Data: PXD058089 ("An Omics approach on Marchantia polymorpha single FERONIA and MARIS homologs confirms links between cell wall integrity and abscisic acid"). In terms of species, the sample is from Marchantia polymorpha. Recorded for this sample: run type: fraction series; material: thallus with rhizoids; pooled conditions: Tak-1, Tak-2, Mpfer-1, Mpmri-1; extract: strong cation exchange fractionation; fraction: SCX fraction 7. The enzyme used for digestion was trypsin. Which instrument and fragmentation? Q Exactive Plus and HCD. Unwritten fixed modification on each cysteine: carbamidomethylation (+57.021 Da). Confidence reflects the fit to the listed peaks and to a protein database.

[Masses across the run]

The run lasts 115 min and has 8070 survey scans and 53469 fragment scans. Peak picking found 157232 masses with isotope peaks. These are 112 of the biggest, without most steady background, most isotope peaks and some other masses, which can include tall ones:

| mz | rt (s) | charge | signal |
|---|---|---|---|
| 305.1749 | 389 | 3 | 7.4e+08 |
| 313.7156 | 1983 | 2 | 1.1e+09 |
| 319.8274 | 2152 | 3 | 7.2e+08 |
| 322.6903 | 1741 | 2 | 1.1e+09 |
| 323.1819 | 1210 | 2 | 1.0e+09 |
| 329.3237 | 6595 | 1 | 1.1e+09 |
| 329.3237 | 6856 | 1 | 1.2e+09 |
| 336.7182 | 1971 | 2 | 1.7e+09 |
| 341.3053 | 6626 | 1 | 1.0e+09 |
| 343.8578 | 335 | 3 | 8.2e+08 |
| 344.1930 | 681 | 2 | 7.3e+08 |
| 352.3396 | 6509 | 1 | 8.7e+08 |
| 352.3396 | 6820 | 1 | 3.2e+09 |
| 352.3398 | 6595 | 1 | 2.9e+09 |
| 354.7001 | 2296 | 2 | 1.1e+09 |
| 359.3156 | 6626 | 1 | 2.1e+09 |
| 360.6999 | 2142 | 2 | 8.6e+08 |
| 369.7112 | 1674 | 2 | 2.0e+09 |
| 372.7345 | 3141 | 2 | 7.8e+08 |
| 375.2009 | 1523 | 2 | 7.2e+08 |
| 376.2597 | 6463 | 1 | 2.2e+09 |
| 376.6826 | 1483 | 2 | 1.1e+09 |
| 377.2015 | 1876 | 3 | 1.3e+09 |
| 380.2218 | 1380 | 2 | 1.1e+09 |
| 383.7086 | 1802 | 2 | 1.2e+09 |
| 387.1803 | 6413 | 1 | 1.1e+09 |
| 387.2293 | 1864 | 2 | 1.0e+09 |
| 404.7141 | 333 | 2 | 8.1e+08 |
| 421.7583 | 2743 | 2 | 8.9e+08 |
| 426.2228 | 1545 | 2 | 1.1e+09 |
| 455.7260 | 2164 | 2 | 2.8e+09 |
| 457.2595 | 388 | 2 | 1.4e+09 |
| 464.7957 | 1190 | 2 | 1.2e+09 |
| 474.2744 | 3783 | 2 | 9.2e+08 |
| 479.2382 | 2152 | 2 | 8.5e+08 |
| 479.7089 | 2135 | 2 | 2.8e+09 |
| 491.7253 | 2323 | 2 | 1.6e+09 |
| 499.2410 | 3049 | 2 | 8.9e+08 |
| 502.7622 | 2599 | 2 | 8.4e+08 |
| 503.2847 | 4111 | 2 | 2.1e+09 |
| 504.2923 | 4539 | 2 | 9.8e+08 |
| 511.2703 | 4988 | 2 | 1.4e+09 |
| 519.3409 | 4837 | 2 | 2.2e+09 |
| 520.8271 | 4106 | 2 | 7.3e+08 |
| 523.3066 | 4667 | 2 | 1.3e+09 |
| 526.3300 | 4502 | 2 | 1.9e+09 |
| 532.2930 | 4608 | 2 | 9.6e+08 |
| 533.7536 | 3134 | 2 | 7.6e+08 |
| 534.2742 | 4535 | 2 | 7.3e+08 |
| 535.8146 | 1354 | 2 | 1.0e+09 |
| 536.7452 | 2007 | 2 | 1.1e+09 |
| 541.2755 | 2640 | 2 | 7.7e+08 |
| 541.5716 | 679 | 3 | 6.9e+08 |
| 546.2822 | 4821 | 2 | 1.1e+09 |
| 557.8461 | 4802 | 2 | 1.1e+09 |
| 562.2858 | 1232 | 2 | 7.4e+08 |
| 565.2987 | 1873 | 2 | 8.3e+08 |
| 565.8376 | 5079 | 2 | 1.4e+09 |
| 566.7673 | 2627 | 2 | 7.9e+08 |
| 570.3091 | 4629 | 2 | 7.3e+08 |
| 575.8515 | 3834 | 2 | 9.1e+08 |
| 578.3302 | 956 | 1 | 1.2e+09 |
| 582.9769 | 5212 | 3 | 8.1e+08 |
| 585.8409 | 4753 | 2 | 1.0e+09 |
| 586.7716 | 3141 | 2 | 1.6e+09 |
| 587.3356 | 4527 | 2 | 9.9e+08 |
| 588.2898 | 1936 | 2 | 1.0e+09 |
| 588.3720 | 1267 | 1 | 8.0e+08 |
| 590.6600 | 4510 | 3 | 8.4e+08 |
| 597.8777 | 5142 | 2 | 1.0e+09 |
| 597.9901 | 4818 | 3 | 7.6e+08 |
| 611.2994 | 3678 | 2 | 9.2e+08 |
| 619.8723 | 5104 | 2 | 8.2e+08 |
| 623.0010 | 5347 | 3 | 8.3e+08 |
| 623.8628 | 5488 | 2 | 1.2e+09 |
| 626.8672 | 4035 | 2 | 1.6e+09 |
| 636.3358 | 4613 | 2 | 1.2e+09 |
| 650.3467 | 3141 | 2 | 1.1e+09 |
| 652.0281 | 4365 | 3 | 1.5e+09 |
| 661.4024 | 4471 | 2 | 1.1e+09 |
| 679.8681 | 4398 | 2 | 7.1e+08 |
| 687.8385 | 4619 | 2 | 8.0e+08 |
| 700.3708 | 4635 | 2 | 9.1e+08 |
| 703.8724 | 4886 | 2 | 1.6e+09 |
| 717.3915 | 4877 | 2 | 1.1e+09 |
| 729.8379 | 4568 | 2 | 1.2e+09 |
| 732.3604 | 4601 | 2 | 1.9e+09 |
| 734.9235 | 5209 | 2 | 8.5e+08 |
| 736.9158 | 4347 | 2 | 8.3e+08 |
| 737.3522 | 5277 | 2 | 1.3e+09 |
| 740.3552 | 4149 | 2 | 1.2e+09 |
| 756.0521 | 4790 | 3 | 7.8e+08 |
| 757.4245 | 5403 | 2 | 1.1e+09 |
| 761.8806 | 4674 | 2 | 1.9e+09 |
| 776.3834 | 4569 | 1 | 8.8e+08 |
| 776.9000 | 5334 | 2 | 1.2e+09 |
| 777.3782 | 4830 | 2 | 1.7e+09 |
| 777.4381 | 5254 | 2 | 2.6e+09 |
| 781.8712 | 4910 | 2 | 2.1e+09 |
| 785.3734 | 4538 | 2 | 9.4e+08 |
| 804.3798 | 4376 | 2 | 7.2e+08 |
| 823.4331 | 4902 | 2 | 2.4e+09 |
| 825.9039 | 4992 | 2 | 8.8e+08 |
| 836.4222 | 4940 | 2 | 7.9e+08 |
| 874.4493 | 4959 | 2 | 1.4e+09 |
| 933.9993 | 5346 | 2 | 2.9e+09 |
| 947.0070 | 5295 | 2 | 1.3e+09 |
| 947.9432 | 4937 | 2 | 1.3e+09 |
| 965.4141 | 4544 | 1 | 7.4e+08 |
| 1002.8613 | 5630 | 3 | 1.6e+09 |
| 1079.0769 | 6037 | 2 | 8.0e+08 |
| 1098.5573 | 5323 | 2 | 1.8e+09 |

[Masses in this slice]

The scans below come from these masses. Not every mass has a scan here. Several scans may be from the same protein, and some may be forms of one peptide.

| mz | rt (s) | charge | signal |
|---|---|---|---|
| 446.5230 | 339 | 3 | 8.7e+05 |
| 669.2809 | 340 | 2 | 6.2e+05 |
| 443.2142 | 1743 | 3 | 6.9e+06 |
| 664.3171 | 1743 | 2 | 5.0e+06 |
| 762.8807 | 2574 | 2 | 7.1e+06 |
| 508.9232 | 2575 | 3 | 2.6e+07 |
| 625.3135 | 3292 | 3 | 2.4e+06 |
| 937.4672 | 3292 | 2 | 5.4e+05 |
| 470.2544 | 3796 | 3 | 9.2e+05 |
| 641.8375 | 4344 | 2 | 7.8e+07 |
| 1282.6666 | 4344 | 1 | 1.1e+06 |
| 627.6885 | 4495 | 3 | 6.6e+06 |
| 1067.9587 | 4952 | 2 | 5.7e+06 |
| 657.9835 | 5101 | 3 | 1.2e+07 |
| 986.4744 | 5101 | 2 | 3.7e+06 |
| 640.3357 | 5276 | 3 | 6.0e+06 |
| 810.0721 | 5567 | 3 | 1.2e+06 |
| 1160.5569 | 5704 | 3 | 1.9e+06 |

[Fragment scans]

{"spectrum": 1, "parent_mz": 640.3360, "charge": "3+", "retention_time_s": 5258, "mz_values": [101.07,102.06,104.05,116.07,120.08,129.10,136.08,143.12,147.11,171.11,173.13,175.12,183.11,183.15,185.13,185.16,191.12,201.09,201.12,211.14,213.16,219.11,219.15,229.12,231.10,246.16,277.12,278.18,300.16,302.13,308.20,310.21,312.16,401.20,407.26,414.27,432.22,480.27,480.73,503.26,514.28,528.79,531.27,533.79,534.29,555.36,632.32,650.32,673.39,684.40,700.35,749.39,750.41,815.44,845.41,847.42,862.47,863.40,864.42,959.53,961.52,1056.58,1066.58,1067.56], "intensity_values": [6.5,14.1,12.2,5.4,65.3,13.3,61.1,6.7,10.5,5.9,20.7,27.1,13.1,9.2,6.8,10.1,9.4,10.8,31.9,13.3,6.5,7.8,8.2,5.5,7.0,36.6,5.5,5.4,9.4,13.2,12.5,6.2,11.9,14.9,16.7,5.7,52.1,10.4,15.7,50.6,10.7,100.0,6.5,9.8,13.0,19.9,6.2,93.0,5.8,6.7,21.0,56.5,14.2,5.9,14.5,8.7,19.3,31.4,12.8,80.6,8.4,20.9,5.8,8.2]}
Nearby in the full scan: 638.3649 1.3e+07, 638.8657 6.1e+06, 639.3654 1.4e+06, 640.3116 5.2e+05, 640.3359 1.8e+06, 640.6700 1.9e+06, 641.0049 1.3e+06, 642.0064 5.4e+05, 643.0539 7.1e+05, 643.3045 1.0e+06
Ions assigned: y1 175.12; y2 246.16; y4 432.22; y5 503.26; y6 650.32; y7 749.39; y8 862.47; y9 959.53; y9(2+) 480.27; y10 1056.58; y10(2+) 528.79; b2 201.12; b4 401.20; b5 514.28; b7 700.35; b8 863.40; y6-H2O 632.32; b2-H2O 183.11; b3-H2O 312.16; b8-H2O 845.41; a2 173.13; PL-CO internal 183.15; AL internal 185.13; LV-CO internal 185.16; FA-CO internal 191.12; EA internal 201.09; PL internal 211.14; LV internal 213.16; FA internal 219.11; TE internal 231.10; LAD internal 300.16; TEA internal 302.13; PPL internal 308.20; PLV internal 310.21; PPLV internal 407.26; imm(E) 102.06; imm(F) 120.08; imm(Y) 136.08
Potential peptides:
1) VTEALADYPPLVFAGEAR (99%)

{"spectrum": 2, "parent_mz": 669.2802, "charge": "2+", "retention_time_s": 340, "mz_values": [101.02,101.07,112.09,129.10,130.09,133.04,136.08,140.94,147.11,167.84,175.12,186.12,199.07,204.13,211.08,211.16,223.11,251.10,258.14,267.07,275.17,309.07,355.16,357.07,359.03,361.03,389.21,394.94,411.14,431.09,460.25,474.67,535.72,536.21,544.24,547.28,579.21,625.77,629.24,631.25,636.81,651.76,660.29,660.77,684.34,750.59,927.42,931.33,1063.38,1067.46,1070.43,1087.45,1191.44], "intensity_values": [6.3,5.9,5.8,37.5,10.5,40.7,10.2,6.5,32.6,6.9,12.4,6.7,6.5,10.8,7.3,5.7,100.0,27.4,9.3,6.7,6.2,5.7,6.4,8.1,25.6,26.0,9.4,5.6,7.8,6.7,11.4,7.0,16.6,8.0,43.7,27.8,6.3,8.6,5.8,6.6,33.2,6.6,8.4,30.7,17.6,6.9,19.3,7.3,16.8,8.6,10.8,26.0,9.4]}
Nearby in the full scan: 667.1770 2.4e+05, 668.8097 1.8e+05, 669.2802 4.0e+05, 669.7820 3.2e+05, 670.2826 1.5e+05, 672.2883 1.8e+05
Ions assigned: y1 147.11; y2 275.17; y3 389.21; y4 460.25; y5 547.28; y6 684.34; y8 927.42; y9 1087.45; y9(2+) 544.24; y10(2+) 625.77; b2 251.10; b3 411.14; b9 1063.38; b10 1191.44; y1-H2O 129.10; y1-NH3 130.09; y2-NH3 258.14; y9-NH3 1070.43; y9-NH3(2+) 535.72; b8-H2O 931.33; a2 223.11; precursor-H2O(2+) 660.29; precursor-NH3(2+) 660.77; imm(Q) 101.07; imm(C(cam)) 133.04; imm(Y) 136.08
Potential peptides:
1) SYCNEHSANQK (99%)

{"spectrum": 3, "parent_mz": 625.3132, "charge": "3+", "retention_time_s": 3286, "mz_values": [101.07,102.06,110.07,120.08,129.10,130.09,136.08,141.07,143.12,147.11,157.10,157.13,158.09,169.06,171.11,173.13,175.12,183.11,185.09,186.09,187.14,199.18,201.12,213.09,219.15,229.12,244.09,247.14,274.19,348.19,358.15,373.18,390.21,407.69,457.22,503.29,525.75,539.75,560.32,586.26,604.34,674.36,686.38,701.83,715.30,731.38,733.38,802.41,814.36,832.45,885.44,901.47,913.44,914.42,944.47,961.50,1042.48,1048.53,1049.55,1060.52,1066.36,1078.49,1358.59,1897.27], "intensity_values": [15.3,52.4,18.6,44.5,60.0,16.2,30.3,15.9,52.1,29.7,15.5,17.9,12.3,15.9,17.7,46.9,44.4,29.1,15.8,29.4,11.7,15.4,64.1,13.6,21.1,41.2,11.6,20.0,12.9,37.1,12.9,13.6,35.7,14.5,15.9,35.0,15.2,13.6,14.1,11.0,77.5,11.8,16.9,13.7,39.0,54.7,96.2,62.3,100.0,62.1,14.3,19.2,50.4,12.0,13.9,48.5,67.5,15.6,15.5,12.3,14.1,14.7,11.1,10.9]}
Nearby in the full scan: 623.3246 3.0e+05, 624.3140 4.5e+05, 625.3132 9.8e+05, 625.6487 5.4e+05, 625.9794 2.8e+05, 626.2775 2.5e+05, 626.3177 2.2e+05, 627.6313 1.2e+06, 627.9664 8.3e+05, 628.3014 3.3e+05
Ions assigned: y1 175.12; y3 390.21; y4 503.29; y5 604.34; y6 733.38; y7 832.45; y8 961.50; b2 186.09; b5 586.26; b6 715.30; b6(2+) 358.15; b7 814.36; b7(2+) 407.69; b8 913.44; b9 1042.48; y3-NH3 373.18; y8-NH3 944.47; b2-NH3 169.06; a2 158.09; a8 885.44; EV-CO internal 201.12; EV internal 229.12; imm(E) 102.06
Potential peptides:
1) NADREEVVEVETINTR (99%)

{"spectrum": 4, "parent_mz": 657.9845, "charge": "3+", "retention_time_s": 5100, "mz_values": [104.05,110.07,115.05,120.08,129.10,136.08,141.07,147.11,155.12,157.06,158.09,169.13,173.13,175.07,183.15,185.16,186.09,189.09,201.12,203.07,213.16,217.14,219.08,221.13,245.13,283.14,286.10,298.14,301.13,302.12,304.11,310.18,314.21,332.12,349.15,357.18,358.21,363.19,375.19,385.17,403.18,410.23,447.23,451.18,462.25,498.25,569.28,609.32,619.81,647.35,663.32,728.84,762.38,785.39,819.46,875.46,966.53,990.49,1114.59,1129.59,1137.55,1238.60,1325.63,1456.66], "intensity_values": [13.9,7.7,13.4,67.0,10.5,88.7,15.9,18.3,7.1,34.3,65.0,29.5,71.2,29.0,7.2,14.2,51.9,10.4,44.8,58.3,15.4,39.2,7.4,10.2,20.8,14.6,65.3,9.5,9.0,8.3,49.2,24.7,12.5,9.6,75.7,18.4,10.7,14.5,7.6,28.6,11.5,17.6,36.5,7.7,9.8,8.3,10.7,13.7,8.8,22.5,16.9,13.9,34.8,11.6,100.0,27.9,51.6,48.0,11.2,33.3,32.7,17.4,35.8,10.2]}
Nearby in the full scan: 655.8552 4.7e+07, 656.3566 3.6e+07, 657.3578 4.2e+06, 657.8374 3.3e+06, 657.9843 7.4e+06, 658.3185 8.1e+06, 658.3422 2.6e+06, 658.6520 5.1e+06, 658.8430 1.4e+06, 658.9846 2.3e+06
Ions assigned: y1 147.11; y2 310.18; y3 447.23; y5 647.35; y6 762.38; y7 875.46; y8 990.49; y9 1137.55; y9(2+) 569.28; y10 1238.60; y10(2+) 619.81; y11 1325.63; y11(2+) 663.32; y12(2+) 728.84; y13(2+) 785.39; b2 203.07; b3 304.11; b4 403.18; y1-H2O 129.10; b3-H2O 286.10; b4-H2O 385.17; b5-H2O 498.25; a2 175.07; a4 375.19; TV-CO internal 173.13; VL-CO internal 185.16; ST internal 189.09; TV internal 201.12; VL internal 213.16; LM-CO internal 217.14; MS internal 219.08; LM internal 245.13; HY internal 301.13; TVL internal 314.21; STFD internal 451.18; imm(M) 104.05; imm(H) 110.07; imm(F) 120.08; imm(Y) 136.08
Potential peptides:
1) SDTVLMSTFDLDSIHYK (99%)
Further peaks fit a co-eluting peptide: NAYFPLFVSEK, 2+, precursor 657.84. Ions: b2 186.09; b3 349.15; y3 363.19; y4 462.25; y5 609.32; y7 819.46; y8 966.53; y9 1129.59

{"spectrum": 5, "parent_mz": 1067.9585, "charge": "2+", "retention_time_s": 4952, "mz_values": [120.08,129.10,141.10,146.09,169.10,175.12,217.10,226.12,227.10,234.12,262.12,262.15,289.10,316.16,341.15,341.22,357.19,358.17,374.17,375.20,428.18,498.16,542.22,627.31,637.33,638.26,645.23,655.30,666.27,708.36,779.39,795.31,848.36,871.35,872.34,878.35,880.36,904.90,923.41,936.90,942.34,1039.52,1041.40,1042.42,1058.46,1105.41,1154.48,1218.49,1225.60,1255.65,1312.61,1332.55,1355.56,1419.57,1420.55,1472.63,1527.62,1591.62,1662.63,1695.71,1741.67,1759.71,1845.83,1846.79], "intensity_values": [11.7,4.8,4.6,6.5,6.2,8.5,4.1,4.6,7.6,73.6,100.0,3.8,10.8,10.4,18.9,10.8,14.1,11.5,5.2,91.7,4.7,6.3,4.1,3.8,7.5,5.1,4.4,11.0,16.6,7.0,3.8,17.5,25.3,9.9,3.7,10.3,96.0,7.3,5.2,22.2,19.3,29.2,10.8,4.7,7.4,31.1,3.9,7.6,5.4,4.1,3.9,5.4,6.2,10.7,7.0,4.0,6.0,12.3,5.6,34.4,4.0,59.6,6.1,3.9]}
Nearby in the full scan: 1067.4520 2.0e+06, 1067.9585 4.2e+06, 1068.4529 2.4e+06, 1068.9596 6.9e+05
Ions assigned: y6 637.33; y7 708.36; y8 779.39; y10 1039.52; y11 1225.60; y12 1312.61; y16 1845.83; y16(2+) 923.41; b2 289.10; y1-H2O 129.10; b4-NH3 498.16; b5-NH3 645.23; b15-NH3 1741.67; precursor-H2O(2+) 1058.46; imm(F) 120.08
Potential peptides:
1) QCPEFCSWPYAAGGFQTK as its M+1 isotope (85%)

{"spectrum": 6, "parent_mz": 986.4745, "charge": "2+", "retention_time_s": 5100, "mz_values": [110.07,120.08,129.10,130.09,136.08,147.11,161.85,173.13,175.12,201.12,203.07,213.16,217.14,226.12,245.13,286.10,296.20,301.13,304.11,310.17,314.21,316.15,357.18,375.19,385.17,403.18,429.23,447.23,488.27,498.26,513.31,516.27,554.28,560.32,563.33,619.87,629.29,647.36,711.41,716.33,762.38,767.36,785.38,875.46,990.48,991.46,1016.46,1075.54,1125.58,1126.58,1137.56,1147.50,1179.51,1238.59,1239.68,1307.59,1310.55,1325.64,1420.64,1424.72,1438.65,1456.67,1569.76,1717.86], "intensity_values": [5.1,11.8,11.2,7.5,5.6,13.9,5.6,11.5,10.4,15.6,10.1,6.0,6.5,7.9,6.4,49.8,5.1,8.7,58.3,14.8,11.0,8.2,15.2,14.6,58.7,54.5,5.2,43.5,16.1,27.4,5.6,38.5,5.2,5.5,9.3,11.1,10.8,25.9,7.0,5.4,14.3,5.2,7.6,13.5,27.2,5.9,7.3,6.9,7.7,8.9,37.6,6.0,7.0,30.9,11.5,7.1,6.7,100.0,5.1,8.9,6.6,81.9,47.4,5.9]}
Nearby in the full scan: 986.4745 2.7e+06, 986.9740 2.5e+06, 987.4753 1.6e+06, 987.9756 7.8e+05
The same neutral mass as scan 4, in a different charge state and at about the same time. Shared peaks include that scan's y2, y3, y6, y7, y8, y9, y11 and y13(2+).
Ions assigned: y1 147.11; y2 310.17; y3 447.23; y4 560.32; y6 762.38; y7 875.46; y8 990.48; y9 1137.56; y11 1325.64; y12 1456.67; y13 1569.76; y13(2+) 785.38; b2 203.07; b3 304.11; b4 403.18; b5 516.27; y1-H2O 129.10; y1-NH3 130.09; y12-H2O 1438.65; b3-H2O 286.10; b4-H2O 385.17; b5-H2O 498.26; b6-H2O 629.29; b7-H2O 716.33; b12-H2O 1307.59; a4 375.19; a5 488.27; TV-CO internal 173.13; TV internal 201.12; VL internal 213.16; LM-CO internal 217.14; LM internal 245.13; TVL-H2O internal 296.20; HY internal 301.13; TVL internal 314.21; DTV internal 316.15; DTVL internal 429.23; imm(H) 110.07; imm(F) 120.08; imm(Y) 136.08
Potential peptides:
1) SDTVLMSTFDLDSIHYK (99%)

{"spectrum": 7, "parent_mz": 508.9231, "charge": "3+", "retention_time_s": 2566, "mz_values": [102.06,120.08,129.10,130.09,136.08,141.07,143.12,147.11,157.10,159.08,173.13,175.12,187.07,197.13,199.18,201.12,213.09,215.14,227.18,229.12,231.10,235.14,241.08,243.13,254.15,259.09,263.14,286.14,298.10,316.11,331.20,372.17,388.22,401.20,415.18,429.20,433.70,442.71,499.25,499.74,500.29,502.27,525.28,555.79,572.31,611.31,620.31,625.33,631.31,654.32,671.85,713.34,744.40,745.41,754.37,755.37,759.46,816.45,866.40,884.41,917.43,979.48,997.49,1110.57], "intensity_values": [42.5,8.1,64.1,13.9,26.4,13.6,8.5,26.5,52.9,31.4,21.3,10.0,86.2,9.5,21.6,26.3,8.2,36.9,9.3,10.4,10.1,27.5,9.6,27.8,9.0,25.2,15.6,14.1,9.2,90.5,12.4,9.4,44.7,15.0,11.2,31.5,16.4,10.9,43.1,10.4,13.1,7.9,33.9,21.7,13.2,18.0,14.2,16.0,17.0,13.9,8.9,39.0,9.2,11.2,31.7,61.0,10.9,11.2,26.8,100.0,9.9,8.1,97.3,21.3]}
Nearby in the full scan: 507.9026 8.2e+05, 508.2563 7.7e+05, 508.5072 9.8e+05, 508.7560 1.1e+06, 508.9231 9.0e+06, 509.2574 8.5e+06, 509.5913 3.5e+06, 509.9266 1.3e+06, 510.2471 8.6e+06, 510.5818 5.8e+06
Ions assigned: y1 147.11; y3 331.20; y4 388.22; y5 525.28; y5(2+) 263.14; y6 654.32; y7 755.37; y8 884.41; y8(2+) 442.71; y9 997.49; y9(2+) 499.25; y10 1110.57; y10(2+) 555.79; y11(2+) 620.31; y13(2+) 713.34; b2 157.10; b3 286.14; b4 415.18; y1-NH3 130.09; y8-H2O 866.40; y8-H2O(2+) 433.70; y9-H2O 979.48; y11-H2O(2+) 611.31; a2 129.10; GE-CO internal 159.08; GE internal 187.07; II-CO internal 199.18; ET-H2O internal 213.09; EI-CO internal 215.14; II internal 227.18; ET internal 231.10; EE-H2O internal 241.08; EI internal 243.13; EE internal 259.09; GEE-H2O internal 298.10; GEE internal 316.11; EEI internal 372.17; GEEI internal 429.20; imm(E) 102.06
Potential peptides:
1) VGEEIIETEHGPSK (99%)

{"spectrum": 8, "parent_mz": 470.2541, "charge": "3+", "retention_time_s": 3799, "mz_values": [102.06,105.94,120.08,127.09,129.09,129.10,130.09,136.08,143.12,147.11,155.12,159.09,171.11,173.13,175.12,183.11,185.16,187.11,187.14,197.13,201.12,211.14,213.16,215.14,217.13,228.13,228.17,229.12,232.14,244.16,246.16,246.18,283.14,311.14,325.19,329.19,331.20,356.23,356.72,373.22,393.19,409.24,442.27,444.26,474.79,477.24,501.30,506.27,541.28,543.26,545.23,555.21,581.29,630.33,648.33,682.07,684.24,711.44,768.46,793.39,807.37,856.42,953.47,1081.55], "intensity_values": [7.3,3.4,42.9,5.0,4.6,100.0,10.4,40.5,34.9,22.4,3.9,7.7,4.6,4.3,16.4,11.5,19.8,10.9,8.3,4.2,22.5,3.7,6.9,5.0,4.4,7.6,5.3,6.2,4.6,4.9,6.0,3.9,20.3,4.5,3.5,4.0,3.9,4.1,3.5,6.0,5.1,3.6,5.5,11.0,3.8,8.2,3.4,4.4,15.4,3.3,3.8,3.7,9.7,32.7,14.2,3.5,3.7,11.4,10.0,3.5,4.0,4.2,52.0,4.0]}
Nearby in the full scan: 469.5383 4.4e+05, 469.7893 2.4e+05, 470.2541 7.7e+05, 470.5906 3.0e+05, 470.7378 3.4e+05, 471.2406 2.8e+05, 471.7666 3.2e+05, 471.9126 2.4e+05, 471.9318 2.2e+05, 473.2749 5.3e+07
Ions assigned: y1 147.11; y2 246.18; y3 409.24; y5 581.29; y7 856.42; y8 953.47; y8(2+) 477.24; y9 1081.55; y9(2+) 541.28; y11(2+) 648.33; b2 229.12; y1-H2O 129.10; y1-NH3 130.09; y2-H2O 228.17; a2 201.12; KPF internal 373.22; PFQGD internal 545.23; imm(F) 120.08; imm(Y) 136.08
Potential peptides:
1) LDVKPFQGDYVK (99%)

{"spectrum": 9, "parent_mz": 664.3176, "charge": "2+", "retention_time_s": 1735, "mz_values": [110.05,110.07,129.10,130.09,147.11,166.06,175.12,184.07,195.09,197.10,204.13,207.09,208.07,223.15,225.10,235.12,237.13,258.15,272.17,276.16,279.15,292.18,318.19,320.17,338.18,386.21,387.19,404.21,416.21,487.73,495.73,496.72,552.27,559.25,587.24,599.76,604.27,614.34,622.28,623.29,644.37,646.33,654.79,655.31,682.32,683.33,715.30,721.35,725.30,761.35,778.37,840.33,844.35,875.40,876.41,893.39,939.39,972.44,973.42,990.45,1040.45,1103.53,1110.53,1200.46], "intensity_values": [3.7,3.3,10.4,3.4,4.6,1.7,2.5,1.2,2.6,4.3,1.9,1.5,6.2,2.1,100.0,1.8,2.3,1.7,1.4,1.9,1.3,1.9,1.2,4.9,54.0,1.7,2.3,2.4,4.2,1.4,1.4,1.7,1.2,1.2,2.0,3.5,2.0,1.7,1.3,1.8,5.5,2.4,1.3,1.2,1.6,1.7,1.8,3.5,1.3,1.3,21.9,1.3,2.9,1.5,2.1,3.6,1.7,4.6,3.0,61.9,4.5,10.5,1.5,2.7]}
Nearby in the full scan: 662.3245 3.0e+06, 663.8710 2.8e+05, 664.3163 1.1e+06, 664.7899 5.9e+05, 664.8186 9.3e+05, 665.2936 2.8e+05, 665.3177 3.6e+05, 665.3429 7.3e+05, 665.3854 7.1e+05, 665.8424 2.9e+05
Ions assigned: y1 147.11; y2 276.16; y3 404.21; y6 721.35; y7 778.37; y8 893.39; y9 990.45; y9(2+) 495.73; y10 1103.53; y10(2+) 552.27; b2 225.10; b3 338.18; y1-H2O 129.10; y1-NH3 130.09; y2-H2O 258.15; y3-H2O 386.21; y3-NH3 387.19; y9-H2O 972.44; y9-NH3 973.42; b2-H2O 207.09; b3-H2O 320.17; a2 197.10; precursor-H2O(2+) 655.31; PDGPGY internal 587.24; imm(H) 110.07
Potential peptides:
1) SHIPDGPGYQEK (99%)

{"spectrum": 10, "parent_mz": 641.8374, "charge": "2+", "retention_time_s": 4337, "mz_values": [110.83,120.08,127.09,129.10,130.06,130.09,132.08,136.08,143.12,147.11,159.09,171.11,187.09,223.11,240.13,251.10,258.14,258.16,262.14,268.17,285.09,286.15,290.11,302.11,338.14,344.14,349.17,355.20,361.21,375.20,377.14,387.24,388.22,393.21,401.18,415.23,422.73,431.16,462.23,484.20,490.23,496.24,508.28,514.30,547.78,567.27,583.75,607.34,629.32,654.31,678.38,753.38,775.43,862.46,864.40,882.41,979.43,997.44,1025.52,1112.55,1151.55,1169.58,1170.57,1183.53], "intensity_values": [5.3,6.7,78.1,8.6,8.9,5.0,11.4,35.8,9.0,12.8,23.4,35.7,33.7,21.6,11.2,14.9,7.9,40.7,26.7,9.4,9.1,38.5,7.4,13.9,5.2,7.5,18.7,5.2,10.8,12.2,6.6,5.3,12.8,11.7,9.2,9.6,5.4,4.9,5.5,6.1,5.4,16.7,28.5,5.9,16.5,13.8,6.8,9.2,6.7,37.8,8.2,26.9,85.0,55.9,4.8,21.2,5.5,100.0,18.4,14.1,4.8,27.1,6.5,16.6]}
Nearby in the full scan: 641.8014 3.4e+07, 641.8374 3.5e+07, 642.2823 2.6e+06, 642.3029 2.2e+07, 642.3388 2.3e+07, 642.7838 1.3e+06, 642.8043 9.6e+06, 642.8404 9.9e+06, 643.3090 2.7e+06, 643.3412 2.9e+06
Ions assigned: y1 147.11; y2 262.14; y3 361.21; y4 508.28; y5 607.34; y6 678.38; y7 775.43; y7(2+) 388.22; y8 862.46; y9 1025.52; y10 1112.55; y11 1169.58; b2 171.11; y1-H2O 129.10; y1-NH3 130.09; y8-H2O(2+) 422.73; y10-H2O(2+) 547.78; b3-H2O 240.13; b5-H2O 490.23; a2 143.12; PAV internal 268.17; SPAV internal 355.20; PAVF internal 415.23; PAVFV internal 514.30; imm(F) 120.08; imm(Y) 136.08
Potential peptides:
1) LGSYSPAVFVDK (99%)

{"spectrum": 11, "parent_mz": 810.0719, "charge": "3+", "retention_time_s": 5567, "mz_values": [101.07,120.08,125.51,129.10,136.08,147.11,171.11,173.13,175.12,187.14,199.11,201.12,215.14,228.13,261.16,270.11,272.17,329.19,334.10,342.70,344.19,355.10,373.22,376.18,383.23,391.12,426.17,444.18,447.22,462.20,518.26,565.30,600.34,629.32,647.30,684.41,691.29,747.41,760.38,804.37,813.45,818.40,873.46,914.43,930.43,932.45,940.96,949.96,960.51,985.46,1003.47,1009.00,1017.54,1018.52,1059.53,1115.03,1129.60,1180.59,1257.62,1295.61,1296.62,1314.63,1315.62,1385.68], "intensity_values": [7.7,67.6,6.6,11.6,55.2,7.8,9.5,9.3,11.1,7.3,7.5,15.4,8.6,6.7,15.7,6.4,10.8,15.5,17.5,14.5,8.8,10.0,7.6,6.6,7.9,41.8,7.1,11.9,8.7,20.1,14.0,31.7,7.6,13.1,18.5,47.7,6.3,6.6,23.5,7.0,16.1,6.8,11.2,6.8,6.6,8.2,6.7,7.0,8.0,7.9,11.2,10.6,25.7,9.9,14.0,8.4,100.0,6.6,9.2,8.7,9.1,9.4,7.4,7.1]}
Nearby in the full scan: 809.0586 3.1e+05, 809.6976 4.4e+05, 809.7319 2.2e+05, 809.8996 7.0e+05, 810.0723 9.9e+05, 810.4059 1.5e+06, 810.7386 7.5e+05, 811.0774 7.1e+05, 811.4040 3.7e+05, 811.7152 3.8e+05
Ions assigned: y1 147.11; y2 261.16; y3 376.18; y4 447.22; y5 518.26; y6 647.30; y7 760.38; y8 873.46; y10 1059.53; y12 1257.62; y12(2+) 629.32; y13 1314.63; y14 1385.68; b2 215.14; b8 930.43; y1-H2O 129.10; b3-H2O 344.19; a2 187.14; imm(F) 120.08; imm(Y) 136.08
Potential peptides:
1) ITFYGNSFIAGPTGEILEAADNK (99%)

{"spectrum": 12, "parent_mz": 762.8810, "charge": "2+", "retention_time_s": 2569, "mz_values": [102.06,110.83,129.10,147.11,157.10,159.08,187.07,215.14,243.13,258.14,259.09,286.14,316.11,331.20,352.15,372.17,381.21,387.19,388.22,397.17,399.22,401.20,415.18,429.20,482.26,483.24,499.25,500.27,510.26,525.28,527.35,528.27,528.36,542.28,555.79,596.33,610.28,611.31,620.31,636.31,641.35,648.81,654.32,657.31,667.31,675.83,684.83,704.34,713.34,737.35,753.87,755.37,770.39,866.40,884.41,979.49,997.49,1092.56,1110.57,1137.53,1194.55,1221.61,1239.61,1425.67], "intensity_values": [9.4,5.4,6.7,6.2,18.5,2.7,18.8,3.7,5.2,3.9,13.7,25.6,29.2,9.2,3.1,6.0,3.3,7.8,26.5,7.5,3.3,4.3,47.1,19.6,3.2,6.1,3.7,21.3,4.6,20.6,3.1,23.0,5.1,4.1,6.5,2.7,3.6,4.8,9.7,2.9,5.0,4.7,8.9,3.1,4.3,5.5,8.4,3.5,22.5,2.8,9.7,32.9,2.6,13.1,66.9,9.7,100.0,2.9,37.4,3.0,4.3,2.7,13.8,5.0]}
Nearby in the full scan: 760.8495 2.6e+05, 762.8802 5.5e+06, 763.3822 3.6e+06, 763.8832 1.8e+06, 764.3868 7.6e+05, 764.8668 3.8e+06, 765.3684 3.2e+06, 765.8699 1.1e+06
Same neutral mass as scan 7, at another charge and at about the same time. The peaks in common include that scan's y7, y8, y9, y9(2+), y10, y10(2+), y11(2+) and y13(2+).
Ions assigned: y1 147.11; y3 331.20; y4 388.22; y5 525.28; y6 654.32; y7 755.37; y8 884.41; y9 997.49; y9(2+) 499.25; y10 1110.57; y10(2+) 555.79; y11 1239.61; y11(2+) 620.31; y12(2+) 684.83; y13 1425.67; y13(2+) 713.34; b2 157.10; b3 286.14; b4 415.18; b5 528.27; b6 641.35; b7 770.39; b10 1137.53; b11 1194.55; y6-H2O 636.31; y7-H2O 737.35; y8-H2O 866.40; y9-H2O 979.49; y10-H2O 1092.56; y11-H2O 1221.61; y11-H2O(2+) 611.31; y12-H2O(2+) 675.83; y13-H2O(2+) 704.34; b4-H2O 397.17; b5-H2O 510.26; a2 129.10; a3 258.14; a4 387.19; a5 500.27; precursor-H2O(2+) 753.87; GE-CO internal 159.08; GE internal 187.07; EI-CO internal 215.14; EI internal 243.13; EE internal 259.09; GEE internal 316.11; EEI internal 372.17; GEEI internal 429.20; imm(E) 102.06
Potential peptides:
1) VGEEIIETEHGPSK (99%)

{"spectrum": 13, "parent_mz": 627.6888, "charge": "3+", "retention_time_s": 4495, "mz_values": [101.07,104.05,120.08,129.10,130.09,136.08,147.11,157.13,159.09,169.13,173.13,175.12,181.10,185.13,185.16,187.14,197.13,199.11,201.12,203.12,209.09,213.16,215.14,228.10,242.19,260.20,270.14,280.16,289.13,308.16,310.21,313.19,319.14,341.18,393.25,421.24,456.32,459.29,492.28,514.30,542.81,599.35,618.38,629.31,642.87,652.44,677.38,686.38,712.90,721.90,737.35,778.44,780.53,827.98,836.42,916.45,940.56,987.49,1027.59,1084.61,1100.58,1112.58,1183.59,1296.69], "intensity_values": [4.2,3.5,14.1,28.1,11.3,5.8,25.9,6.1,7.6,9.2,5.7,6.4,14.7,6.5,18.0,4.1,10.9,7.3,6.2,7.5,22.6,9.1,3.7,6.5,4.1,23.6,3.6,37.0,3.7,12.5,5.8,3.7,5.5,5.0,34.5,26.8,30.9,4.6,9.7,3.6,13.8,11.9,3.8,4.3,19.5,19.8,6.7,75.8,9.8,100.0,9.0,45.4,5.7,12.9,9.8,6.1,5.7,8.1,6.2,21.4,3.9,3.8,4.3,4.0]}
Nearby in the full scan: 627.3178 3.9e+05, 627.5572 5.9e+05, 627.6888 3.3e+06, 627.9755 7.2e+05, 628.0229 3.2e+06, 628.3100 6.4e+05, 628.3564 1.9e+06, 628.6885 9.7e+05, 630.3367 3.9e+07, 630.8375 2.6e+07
Ions assigned: none
Potential peptides: no reliable match

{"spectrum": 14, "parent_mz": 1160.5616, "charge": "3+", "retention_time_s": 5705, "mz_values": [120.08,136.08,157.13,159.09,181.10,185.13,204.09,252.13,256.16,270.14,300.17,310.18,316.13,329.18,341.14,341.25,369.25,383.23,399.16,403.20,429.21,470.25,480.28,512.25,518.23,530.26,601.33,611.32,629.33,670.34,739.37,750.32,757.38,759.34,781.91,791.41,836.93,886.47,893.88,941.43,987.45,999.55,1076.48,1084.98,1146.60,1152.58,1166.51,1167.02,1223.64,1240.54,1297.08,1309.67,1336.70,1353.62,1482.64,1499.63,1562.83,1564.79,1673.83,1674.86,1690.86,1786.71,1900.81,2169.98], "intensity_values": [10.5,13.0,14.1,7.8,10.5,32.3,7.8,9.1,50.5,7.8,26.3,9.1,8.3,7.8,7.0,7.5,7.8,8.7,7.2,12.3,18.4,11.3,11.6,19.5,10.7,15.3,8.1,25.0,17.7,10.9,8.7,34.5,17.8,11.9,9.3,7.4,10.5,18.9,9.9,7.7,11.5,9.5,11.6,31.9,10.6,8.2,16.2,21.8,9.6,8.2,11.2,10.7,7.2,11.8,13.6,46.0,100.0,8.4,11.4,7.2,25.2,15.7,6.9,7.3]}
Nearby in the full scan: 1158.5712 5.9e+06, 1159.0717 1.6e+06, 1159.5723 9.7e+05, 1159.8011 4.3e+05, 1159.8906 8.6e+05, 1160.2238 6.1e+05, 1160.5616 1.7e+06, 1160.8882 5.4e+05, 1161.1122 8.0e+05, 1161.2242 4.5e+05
Ions assigned: y3 470.25; y6 759.34; y8 987.45; y13 1499.63; y13(2+) 750.32; y16 1786.71; y16(2+) 893.88; y20(2+) 1084.98; y21(2+) 1166.51; b2 185.13; b3 256.16; b4 369.25; b9 886.47; b10 999.55; b11 1146.60; b12 1309.67; y17-H2O(2+) 941.43; y20-NH3(2+) 1076.48; a2 157.13; a4 341.25; PTA-H2O internal 252.13; PTA internal 270.14; PQD internal 341.14; PTAI internal 383.23; imm(F) 120.08; imm(Y) 136.08; imm(W) 159.09
Potential peptides:
1) ALALM[+15.9949]GAELLFYPTAIGTEPQDGDLDSSDHWK as its M+2 isotope (90%)

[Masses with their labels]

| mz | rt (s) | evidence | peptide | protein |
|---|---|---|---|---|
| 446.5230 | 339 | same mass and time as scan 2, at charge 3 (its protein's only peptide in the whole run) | SYCNEHSANQK | FYVE-type domain-containing protein (A0AAF6BG81) (rests on one peptide) |
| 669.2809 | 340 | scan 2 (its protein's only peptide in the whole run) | SYCNEHSANQK | FYVE-type domain-containing protein (A0AAF6BG81) (rests on one peptide) |
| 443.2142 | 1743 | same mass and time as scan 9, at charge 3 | SHIPDGPGYQEK | CN hydrolase domain-containing protein (A0A176WS86) |
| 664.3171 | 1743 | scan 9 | SHIPDGPGYQEK | CN hydrolase domain-containing protein (A0A176WS86) |
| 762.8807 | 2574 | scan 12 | VGEEIIETEHGPSK | CN hydrolase domain-containing protein (A0A176WS86) |
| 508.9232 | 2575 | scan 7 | VGEEIIETEHGPSK | CN hydrolase domain-containing protein (A0A176WS86) |
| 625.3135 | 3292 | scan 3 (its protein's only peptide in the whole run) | NADREEVVEVETINTR | Uncharacterized protein (A0A176WDA4) (rests on one peptide) |
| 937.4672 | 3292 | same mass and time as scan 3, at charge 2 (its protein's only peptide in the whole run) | NADREEVVEVETINTR | Uncharacterized protein (A0A176WDA4) (rests on one peptide) |
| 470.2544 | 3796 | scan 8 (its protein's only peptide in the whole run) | LDVKPFQGDYVK | Flavin-containing monooxygenase (A0AAF6BCL7) (rests on one peptide) |
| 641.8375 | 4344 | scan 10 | LGSYSPAVFVDK | Succinate--CoA ligase [ADP-forming] subunit alpha, mitochondrial (A0A176W4L5) |
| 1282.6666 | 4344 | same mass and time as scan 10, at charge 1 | LGSYSPAVFVDK | Succinate--CoA ligase [ADP-forming] subunit alpha, mitochondrial (A0A176W4L5) |
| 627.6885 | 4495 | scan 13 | unknown | - |
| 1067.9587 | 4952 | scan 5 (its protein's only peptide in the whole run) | QCPEFCSWPYAAGGFQTK as its M+1 isotope | Uncharacterized protein (A0AAF6B377) (rests on one peptide) |
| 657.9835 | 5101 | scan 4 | SDTVLMSTFDLDSIHYK | CN hydrolase domain-containing protein (A0A176WS86) |
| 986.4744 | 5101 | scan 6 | SDTVLMSTFDLDSIHYK | CN hydrolase domain-containing protein (A0A176WS86) |
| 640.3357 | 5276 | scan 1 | VTEALADYPPLVFAGEAR | Phospho-2-dehydro-3-deoxyheptonate aldolase (A0A176WRX1) |
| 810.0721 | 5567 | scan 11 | ITFYGNSFIAGPTGEILEAADNK | CN hydrolase domain-containing protein (A0A176WS86) |
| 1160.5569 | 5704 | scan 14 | ALALM[+15.9949]GAELLFYPTAIGTEPQDGDLDSSDHWK as its M+2 isotope | CN hydrolase domain-containing protein (A0A176WS86) |

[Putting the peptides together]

- Scans 4, 6, 7, 9, 11, 12 and 14: 5 peptides of CN hydrolase domain-containing protein (AXG93_4461s1350, A0A176WS86). These scans cover residues 174-185, 237-268 and 288-341 of its 367 residues.